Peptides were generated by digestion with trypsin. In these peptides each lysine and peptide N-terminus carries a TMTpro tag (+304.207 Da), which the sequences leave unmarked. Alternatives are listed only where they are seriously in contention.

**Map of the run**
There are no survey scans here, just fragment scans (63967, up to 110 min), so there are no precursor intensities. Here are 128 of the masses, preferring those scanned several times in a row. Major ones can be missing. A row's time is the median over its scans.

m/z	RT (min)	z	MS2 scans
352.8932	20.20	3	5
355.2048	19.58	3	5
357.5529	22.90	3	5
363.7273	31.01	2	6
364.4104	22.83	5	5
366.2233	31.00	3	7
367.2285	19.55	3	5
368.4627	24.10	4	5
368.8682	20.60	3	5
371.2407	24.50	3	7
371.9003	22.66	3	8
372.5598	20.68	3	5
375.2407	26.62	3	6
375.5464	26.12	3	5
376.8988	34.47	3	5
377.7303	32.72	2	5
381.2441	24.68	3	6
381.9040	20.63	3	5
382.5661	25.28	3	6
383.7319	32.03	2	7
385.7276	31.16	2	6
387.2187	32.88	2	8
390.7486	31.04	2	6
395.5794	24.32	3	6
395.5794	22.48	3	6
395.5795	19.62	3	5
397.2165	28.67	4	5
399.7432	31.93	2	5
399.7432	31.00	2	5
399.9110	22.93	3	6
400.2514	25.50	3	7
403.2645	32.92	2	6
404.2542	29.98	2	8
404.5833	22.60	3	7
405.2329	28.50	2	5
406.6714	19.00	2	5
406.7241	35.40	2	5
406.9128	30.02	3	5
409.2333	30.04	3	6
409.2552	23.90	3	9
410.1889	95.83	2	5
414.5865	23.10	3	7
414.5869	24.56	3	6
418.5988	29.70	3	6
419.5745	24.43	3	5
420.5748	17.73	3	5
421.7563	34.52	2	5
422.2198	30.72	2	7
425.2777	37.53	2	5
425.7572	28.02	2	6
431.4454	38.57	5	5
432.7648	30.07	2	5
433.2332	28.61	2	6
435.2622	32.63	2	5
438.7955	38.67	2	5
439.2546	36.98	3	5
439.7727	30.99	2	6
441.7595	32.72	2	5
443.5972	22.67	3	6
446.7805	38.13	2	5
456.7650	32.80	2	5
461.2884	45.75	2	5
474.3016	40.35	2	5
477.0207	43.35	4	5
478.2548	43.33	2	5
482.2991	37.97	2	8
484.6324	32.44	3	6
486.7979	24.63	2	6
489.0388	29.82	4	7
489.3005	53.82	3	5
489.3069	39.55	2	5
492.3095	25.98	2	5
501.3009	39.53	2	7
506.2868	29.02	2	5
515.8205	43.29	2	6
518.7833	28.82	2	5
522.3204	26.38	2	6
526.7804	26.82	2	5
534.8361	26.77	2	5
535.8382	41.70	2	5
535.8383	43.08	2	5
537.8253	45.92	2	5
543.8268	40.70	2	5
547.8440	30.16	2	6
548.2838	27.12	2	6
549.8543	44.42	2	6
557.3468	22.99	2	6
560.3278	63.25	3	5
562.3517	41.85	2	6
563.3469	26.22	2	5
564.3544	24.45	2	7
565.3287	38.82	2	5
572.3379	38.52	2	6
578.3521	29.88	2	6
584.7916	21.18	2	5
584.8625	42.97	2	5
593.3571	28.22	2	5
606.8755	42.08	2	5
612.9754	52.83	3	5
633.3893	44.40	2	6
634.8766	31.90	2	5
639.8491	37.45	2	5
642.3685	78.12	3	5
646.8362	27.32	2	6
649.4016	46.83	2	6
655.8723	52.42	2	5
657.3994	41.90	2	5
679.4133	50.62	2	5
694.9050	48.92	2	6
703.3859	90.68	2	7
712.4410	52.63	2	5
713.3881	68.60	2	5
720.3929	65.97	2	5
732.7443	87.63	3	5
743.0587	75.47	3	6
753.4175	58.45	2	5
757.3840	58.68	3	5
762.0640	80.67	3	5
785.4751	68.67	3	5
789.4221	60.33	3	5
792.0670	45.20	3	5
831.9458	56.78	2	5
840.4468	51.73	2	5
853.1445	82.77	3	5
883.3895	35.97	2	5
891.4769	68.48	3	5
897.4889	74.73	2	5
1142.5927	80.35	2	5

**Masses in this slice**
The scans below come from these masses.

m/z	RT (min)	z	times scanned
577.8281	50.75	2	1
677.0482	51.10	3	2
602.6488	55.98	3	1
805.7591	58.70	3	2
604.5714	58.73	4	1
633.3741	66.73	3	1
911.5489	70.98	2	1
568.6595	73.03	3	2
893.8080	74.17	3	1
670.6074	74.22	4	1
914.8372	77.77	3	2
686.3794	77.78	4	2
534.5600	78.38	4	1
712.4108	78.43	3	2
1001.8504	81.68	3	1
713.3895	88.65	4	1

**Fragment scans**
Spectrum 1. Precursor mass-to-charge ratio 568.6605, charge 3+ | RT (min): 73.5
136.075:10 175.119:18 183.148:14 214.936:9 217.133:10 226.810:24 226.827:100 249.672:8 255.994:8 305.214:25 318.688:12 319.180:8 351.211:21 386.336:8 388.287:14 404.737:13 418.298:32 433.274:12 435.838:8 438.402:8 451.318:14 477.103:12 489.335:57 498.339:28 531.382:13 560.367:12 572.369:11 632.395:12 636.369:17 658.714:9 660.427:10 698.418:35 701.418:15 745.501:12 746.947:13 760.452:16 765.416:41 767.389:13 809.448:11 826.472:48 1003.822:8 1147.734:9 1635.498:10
Best candidate: LAM[Oxidation]ELQAEPIIR
Reliability: 0.99
Assignments: 489.335 = b2; 826.472 = y7; 765.416 = b4; 698.418 = y6; 418.298 = b1; 498.339 = y4; 305.214 = whole tag; 175.119 = y1; 636.369 = b3; 701.418 = b4-CH4SO; 404.737 = y7-H2O++; 809.448 = y7-NH3; 572.369 = b3-CH4SO; 249.672 = y4++

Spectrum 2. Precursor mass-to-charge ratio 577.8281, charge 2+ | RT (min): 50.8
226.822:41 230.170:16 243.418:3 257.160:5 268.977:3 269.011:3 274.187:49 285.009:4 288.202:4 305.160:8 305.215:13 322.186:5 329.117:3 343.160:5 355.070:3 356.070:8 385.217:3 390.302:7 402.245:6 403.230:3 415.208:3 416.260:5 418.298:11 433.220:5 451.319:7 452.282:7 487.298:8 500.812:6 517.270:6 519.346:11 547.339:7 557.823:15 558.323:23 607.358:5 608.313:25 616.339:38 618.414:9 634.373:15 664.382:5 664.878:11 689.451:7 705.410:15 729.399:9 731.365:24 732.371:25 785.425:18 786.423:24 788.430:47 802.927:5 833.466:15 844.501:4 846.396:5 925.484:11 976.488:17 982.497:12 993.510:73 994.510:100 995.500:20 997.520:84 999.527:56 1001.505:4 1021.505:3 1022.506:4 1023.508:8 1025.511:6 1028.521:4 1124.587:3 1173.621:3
Best candidate: LESAQFR
Reliability: 0.90
Assignments: 608.313 = y5; 705.410 = b4; 634.373 = b3; 833.466 = b5; 305.215 = whole tag; 418.298 = b1; 519.346 = a2; 305.160 = y2-NH3; 547.339 = b2; 390.302 = a1; 433.220 = y3-NH3; 322.186 = y2
Likely interfering peptide: FKDDVNEVR/3 at m/z 577.33, with 274.187 = y2; 403.230 = y3; 517.270 = y4; 616.339 = y5; 731.365 = y6; 846.396 = y7

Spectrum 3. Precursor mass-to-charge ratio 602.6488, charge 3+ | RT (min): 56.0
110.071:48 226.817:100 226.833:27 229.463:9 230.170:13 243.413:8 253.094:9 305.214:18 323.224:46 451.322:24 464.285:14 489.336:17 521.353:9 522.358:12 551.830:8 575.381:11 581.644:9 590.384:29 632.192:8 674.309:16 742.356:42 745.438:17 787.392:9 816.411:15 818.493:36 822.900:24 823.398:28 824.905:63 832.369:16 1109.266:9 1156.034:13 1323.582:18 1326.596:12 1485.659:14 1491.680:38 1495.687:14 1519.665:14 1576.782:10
Best candidate: not identified

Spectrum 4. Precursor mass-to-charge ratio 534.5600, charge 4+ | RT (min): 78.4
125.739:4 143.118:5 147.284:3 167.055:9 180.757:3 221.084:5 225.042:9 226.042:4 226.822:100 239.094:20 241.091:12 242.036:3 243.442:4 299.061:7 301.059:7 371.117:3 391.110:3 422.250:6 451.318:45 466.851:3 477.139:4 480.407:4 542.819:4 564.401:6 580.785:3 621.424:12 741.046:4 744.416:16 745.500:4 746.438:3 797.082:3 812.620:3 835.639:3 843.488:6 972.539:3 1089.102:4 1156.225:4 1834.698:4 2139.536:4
Best candidate: LDPNVQLDDSIGIK
Reliability: 0.90
Assignments: 451.318 = y1; 744.416 = b4; 621.424 = y3; 843.488 = b5; 564.401 = y2

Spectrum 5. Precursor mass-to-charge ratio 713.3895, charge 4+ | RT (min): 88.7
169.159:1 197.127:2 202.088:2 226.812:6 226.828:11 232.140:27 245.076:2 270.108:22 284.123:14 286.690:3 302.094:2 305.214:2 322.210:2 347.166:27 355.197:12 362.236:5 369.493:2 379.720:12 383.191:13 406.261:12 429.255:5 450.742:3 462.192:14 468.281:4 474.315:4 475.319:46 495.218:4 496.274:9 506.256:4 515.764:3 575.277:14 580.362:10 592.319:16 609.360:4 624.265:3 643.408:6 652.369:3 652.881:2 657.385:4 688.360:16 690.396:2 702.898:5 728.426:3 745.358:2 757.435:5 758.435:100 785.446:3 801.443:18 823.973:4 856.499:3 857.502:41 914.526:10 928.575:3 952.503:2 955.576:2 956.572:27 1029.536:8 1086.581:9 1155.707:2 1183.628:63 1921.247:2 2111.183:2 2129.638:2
Best candidate: GLPAN[Deamidated]VRTVLEALPAASHPMDVMR
Reliability: 0.55
Assignments: 758.435 = b5; 475.319 = b2; 857.502 = b6; 284.123 = internal-PAN[Deamidated]; 383.191 = internal-PAN[Deamidated]V; 643.408 = b4; 362.236 = b1; 728.426 = b11++; 305.214 = whole tag

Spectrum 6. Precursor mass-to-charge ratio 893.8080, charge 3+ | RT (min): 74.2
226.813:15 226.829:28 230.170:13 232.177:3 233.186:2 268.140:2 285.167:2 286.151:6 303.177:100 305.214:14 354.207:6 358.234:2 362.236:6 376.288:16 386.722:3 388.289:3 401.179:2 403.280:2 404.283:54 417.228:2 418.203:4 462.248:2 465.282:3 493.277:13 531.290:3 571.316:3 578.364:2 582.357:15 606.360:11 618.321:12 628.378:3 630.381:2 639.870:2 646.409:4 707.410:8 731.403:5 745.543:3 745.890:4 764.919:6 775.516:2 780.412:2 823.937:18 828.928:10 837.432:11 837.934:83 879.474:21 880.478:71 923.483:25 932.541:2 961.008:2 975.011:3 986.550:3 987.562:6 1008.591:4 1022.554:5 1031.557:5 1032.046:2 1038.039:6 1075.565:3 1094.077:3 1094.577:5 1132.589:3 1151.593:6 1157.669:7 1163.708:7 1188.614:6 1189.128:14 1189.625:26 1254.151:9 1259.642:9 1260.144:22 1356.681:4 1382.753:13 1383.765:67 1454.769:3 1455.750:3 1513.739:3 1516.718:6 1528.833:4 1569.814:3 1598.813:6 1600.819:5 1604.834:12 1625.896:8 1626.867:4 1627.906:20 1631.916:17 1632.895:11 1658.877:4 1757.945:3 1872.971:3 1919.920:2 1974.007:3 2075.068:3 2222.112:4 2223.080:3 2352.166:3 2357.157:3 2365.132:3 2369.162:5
Best candidate: GMLTTDVESYDKLSLDQR
Reliability: 0.99
Assignments: 303.177 = y2; 1189.625 = b16++ isotope; 923.483 = b6; 582.357 = y7++; 305.214 = whole tag; 1189.128 = b16++; 493.277 = b2; 618.321 = y5; 606.360 = b3; 707.410 = b4; 1163.708 = y7; 1516.718 = b11; 764.919 = y10++; 286.151 = y2-NH3; 1151.593 = b8; 362.236 = b1; 1094.577 = y16++ isotope; 731.403 = y6; 1031.557 = b13++; 1022.554 = b7; 1528.833 = y10; 418.203 = y3; 465.282 = a2; 975.011 = b12++; 1094.077 = y16++; 531.290 = y4; 578.364 = a3; 639.870 = y8++; 401.179 = y3-NH3; 285.167 = y2-H2O

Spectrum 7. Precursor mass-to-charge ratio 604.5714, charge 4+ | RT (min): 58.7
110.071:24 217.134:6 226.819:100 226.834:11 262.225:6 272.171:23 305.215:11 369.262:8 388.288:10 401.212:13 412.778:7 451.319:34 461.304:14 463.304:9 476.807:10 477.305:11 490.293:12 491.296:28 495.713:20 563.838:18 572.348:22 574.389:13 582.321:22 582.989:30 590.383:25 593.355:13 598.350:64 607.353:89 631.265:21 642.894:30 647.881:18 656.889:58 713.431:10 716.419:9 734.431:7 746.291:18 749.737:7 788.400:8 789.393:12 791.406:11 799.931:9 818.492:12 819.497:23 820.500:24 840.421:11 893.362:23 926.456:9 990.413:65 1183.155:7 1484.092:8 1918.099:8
Best candidate: KSQSSSVIPFDDDEPR
Reliability: 0.99
Assignments: 607.353 = b6++; 990.413 = y8; 598.350 = b6-H2O++; 656.889 = b7++; 272.171 = y2; 893.362 = y7; 631.265 = y5; 495.713 = y8++; 647.881 = b7-H2O++; 746.291 = y6; 563.838 = b5++; 401.212 = y3; 477.305 = b3++ isotope; 305.215 = whole tag; 476.807 = b3++; 713.431 = b8++; 369.262 = b1++; 412.778 = b2++

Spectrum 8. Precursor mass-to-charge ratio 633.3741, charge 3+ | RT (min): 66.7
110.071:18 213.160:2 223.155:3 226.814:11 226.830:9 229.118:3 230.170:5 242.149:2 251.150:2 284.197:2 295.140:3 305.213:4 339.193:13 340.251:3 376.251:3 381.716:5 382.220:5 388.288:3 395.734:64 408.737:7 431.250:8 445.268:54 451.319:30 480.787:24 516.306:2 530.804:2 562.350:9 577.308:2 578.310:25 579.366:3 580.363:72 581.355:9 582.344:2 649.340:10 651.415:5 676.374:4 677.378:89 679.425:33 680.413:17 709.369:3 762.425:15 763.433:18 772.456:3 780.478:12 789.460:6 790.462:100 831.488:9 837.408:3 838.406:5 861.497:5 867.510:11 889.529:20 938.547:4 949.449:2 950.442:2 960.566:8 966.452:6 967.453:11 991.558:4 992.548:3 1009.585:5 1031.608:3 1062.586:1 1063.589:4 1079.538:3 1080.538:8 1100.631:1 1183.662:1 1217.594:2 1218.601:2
Best candidate: GSEVLVAASTVEK
Reliability: 0.99
Assignments: 790.462 = b5; 677.378 = b4; 580.363 = y2; 679.425 = y3; 451.319 = y1; 578.310 = b3; 889.529 = b6; 780.478 = y4; 867.510 = y5; 562.350 = y2-H2O; 960.566 = b7; 1009.585 = y7; 305.213 = whole tag; 938.547 = y6; 229.118 = internal-EV; 1031.608 = b8; 992.548 = y7-NH3; 772.456 = b5-H2O; 242.149 = internal-VAA; 213.160 = internal-VL; 284.197 = internal-LVA; 1100.631 = b9-H2O

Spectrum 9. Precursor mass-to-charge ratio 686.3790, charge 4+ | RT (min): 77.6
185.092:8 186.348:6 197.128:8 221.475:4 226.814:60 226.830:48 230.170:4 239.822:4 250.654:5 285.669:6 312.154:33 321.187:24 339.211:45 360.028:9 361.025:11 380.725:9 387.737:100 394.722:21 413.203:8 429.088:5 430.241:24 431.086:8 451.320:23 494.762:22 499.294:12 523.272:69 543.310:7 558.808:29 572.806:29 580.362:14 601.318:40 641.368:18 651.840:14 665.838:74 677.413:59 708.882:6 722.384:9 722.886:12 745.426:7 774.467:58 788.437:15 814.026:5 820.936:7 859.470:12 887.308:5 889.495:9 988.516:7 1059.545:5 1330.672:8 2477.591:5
Best candidate: GHAAFAEGVGEILTPVDPPEK
Reliability: 0.99
Assignments: 387.737 = y4++; 665.838 = b11++; 523.272 = b8++; 677.413 = y3; 774.467 = y4; 339.211 = y3++; 601.318 = b10++; 312.154 = internal-PVD; 572.806 = b9++; 430.241 = b6++; 321.187 = b4++; 451.320 = y1; 494.762 = b7++; 394.722 = b5++; 641.368 = b4; 788.437 = b5; 580.362 = y2; 859.470 = b6; 722.886 = b12++ isotope; 499.294 = b2; 889.495 = y5; 722.384 = b12++; 1330.672 = b11; 197.128 = internal-PV; 413.203 = internal-TPVD; 543.310 = y7++; 988.516 = b7; 285.669 = b3++

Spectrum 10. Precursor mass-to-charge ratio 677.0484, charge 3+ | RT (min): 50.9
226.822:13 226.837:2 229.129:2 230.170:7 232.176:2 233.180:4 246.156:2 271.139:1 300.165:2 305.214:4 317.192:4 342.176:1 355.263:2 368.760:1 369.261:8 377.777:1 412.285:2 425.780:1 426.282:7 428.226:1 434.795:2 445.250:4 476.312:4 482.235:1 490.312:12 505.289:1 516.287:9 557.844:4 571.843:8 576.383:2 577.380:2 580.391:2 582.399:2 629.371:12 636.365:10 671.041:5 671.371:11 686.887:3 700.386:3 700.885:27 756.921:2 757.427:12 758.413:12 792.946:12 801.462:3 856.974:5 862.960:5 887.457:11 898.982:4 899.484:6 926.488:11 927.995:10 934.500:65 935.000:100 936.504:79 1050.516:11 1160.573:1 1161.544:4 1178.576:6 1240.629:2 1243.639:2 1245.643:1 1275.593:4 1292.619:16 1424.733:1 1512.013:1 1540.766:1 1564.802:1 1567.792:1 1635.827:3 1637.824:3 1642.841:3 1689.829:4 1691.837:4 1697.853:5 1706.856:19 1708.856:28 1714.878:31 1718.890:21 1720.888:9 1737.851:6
Best candidate: KNQYEEIAQAAR
Reliability: 0.99
Assignments: 700.885 = b6++; 1292.619 = y11; 758.413 = y7; 757.427 = b7++; 490.312 = b3++; 792.946 = b8++; 629.371 = y6; 887.457 = y8; 671.371 = precursor-NH3+++; 1050.516 = y9; 636.365 = b5++; 516.287 = y5; 369.261 = b1++; 571.843 = b4++; 426.282 = b2++; 1178.576 = y10; 671.041 = precursor-H2O+++; 856.974 = b9++; 317.192 = y3; 1275.593 = y11-NH3; 1161.544 = y10-NH3; 305.214 = whole tag; 445.250 = y4; 246.156 = y2; 229.129 = y2-NH3; 300.165 = y3-NH3; 428.226 = y4-NH3; 1160.573 = y10-H2O; 342.176 = internal-AQAA; 271.139 = internal-AQA

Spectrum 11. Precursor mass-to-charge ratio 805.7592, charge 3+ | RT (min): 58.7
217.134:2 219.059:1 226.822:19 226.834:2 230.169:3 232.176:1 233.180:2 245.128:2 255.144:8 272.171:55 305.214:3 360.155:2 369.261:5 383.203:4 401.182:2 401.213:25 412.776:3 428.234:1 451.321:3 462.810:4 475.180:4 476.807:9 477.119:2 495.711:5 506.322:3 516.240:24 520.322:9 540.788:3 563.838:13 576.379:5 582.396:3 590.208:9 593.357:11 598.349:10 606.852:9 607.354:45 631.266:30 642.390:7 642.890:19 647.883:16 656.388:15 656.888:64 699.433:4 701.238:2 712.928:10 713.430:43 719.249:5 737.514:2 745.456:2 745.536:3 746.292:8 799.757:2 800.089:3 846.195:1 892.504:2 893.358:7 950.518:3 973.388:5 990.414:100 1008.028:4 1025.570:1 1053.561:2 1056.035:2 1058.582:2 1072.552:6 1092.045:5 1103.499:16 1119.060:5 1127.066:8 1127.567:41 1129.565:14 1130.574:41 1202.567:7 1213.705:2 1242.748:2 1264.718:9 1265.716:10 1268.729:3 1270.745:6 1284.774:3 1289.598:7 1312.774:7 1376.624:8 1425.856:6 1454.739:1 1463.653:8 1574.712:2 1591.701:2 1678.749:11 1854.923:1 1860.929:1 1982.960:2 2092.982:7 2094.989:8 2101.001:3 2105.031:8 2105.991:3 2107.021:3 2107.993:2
Same neutral mass as scan 7, at another charge and at about the same time. Shared peaks include scan 7's b8++, y2, y3, y5, y6, y7, y8 and y8++.
Best candidate: KSQSSSVIPFDDDEPR
Reliability: 0.99
Assignments: 990.414 = y8; 656.888 = b7++; 272.171 = y2; 607.354 = b6++; 713.430 = b8++; 631.266 = y5; 401.213 = y3; 516.240 = y4; 647.883 = b7-H2O++; 1103.499 = y9; 563.838 = b5++; 1678.749 = y15; 598.349 = b6-H2O++; 520.322 = b4++; 476.807 = b3++; 590.208 = internal-PFDDD; 746.292 = y6; 255.144 = y2-NH3; 1376.624 = y12; 1463.653 = y13; 1202.567 = y10; 1289.598 = y11; 893.358 = y7; 1312.774 = b7; 1425.856 = b8; 1072.552 = b14++; 719.249 = internal-PFDDDE; 369.261 = b1++; 973.388 = y8-NH3; 495.711 = y8++; 1008.028 = b13++; 475.180 = internal-PFDD; 383.203 = y3-H2O; 412.776 = b2++; 950.518 = b12++; 800.089 = precursor-NH3+++; 1284.774 = a7; 305.214 = whole tag; 737.514 = b1; 1213.705 = b6; 245.128 = internal-PF; 217.134 = internal-PF-CO; 360.155 = internal-PFD; 799.757 = precursor-H2O+++

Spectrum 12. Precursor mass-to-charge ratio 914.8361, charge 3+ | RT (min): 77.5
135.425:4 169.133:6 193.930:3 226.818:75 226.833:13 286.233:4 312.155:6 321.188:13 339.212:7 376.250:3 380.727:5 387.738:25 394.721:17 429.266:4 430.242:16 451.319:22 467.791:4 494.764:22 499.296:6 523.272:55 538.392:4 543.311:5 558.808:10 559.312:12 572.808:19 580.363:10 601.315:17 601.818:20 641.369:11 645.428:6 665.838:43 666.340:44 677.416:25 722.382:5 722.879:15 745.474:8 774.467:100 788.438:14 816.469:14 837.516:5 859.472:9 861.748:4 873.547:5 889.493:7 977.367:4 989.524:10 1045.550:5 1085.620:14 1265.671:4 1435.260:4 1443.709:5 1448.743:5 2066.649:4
Same neutral mass as scan 9, in a different charge state and at about the same time. The peaks in common include that scan's y1, y2, y3, y3++, y4, y4++, y5 and y7++.
Best candidate: GHAAFAEGVGEILTPVDPPEK
Reliability: 0.99
Assignments: 774.467 = y4; 523.272 = b8++; 666.340 = b11++ isotope; 665.838 = b11++; 387.738 = y4++; 677.416 = y3; 451.319 = y1; 494.764 = b7++; 601.818 = b10++ isotope; 572.808 = b9++; 601.315 = b10++; 394.721 = b5++; 430.242 = b6++; 788.438 = b5; 1085.620 = y7; 321.188 = b4++; 641.369 = b4; 580.363 = y2; 859.472 = b6; 339.212 = y3++; 889.493 = y5; 312.155 = internal-PVD; 499.296 = b2; 543.311 = y7++; 722.382 = b12++; 1045.550 = b8

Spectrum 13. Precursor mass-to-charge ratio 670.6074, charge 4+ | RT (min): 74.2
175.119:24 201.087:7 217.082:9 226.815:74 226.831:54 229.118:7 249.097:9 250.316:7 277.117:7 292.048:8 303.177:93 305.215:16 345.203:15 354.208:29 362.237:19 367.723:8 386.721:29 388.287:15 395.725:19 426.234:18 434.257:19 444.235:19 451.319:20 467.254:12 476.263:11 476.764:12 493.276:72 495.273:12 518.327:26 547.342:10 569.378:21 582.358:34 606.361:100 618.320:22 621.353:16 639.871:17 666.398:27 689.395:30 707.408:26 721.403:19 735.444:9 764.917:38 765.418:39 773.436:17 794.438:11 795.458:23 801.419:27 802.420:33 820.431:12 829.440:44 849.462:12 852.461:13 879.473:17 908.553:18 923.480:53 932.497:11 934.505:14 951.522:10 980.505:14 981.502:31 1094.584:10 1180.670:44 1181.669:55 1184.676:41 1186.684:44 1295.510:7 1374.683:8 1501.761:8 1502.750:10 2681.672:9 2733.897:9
Same neutral mass as scan 6, at another charge and at about the same time. Shared peaks include that scan's b3, b4, b6, y2, y5, y7++, y8++ and y10++.
Best candidate: GMLTTDVESYDKLSLDQR
Reliability: 0.99
Assignments: 606.361 = b3; 303.177 = y2; 493.276 = b2; 923.480 = b6; 829.440 = y11++; 765.418 = y10++ isotope; 764.917 = y10++; 582.358 = y7++; 689.395 = b4-H2O; 707.408 = b4; 175.119 = y1; 618.320 = y5; 362.237 = b1; 721.403 = y9++; 639.871 = y8++; 305.215 = whole tag; 820.431 = y11-H2O++

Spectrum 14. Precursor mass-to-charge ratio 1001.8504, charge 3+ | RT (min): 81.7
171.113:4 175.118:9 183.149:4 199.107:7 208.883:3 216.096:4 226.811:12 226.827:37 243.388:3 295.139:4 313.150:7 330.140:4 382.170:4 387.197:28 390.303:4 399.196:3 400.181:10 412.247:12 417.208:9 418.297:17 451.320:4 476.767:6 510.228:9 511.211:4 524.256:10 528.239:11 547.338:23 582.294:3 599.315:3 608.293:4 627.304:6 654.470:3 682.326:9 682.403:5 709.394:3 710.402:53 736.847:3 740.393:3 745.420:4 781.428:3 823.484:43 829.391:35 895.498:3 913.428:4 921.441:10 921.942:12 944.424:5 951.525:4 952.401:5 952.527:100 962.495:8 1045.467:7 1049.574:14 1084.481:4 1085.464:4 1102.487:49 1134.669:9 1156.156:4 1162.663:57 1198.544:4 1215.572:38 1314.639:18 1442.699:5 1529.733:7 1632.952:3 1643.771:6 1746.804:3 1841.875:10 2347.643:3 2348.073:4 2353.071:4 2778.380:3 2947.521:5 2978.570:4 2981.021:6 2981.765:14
Best candidate: IEYIEPLPTNSQVLGTDFGTHPDR
Reliability: 0.99
Assignments: 952.527 = b5; 1162.663 = b7; 710.402 = b3; 1102.487 = y10; 823.484 = b4; 1215.572 = y11; 829.391 = y7; 387.197 = y3; 547.338 = b2; 1314.639 = y12; 418.297 = b1; 1049.574 = b6; 921.942 = y17++ isotope; 528.239 = internal-PTNSQ; 1841.875 = y17; 400.181 = internal-PTNS; 921.441 = y17++; 524.256 = y4; 175.118 = y1; 682.326 = y6; 1134.669 = a7; 313.150 = internal-PTN; 1529.733 = y14; 1045.467 = y9; 199.107 = internal-PT; 627.304 = internal-PTNSQV; 1643.771 = y15; 944.424 = y8; 682.403 = a3; 1442.699 = y13; 390.303 = a1; 171.113 = internal-LG; 1198.544 = y11-NH3; 295.139 = internal-PTN-H2O; 216.096 = internal-TN; 1085.464 = y10-NH3; 608.293 = y11++; 330.140 = internal-NSQ; 1084.481 = y10-H2O

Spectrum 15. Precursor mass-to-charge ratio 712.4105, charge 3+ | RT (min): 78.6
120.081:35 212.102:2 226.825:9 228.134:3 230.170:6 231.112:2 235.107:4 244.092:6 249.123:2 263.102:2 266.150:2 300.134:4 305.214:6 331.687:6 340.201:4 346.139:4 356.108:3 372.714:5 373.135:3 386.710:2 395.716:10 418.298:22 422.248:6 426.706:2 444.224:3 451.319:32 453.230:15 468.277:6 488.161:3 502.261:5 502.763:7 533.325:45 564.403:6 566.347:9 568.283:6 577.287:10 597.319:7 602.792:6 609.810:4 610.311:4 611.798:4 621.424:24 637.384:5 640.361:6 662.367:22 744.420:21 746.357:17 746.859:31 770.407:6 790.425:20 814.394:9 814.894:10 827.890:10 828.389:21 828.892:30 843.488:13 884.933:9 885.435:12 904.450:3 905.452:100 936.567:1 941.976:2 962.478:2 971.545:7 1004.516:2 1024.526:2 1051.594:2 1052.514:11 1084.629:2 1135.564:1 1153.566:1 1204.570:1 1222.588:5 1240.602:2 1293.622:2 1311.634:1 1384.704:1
Same neutral mass as scan 4, at another charge and at about the same time. The peaks in common include that scan's b4, b5, y1, y2 and y3.
Best candidate: LDPNVQLDDSIGIK
Reliability: 0.99
Assignments: 533.325 = b2; 451.319 = y1; 621.424 = y3; 418.298 = b1; 744.420 = b4; 843.488 = b5; 971.545 = b6; 564.403 = y2; 305.214 = whole tag; 1084.629 = b7; 1051.594 = y7; 936.567 = y6

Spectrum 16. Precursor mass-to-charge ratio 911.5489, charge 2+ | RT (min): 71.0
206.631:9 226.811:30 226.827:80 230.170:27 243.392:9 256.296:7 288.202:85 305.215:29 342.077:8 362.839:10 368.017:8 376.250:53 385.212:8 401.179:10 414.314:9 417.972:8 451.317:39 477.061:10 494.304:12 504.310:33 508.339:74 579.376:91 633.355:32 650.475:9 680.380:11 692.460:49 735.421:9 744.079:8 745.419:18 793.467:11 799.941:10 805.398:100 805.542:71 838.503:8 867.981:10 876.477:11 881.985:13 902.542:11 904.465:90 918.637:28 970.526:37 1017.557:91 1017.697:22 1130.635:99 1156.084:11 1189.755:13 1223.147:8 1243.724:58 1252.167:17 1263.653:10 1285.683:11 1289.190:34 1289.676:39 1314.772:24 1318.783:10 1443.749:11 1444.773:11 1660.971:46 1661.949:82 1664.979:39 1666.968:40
Best candidate: AQEGDVILIAGK
Reliability: 0.99
Assignments: 805.398 = b5; 1130.635 = b8; 1017.557 = b7; 579.376 = y3; 904.465 = b6; 508.339 = y2; 805.542 = y5; 1243.724 = b9; 376.250 = b1; 692.460 = y4; 451.317 = y1; 504.310 = b2; 633.355 = b3; 305.215 = whole tag; 918.637 = y6; 1314.772 = b10; 1017.697 = y7; 1189.755 = y9; 902.542 = precursor-H2O++; 876.477 = a6; 1318.783 = y10

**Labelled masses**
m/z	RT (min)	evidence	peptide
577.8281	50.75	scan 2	LESAQFR
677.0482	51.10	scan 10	KNQYEEIAQAAR
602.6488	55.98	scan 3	unknown
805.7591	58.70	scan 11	KSQSSSVIPFDDDEPR
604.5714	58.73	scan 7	KSQSSSVIPFDDDEPR
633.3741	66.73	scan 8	GSEVLVAASTVEK
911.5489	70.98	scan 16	AQEGDVILIAGK
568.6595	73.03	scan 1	LAM[Oxidation]ELQAEPIIR
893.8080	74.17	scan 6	GMLTTDVESYDKLSLDQR
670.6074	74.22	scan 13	GMLTTDVESYDKLSLDQR
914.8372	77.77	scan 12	GHAAFAEGVGEILTPVDPPEK
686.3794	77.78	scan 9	GHAAFAEGVGEILTPVDPPEK
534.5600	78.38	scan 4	LDPNVQLDDSIGIK
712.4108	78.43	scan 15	LDPNVQLDDSIGIK
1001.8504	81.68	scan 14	IEYIEPLPTNSQVLGTDFGTHPDR
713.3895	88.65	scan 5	GLPAN[Deamidated]VRTVLEALPAASHPMDVMR (uncertain)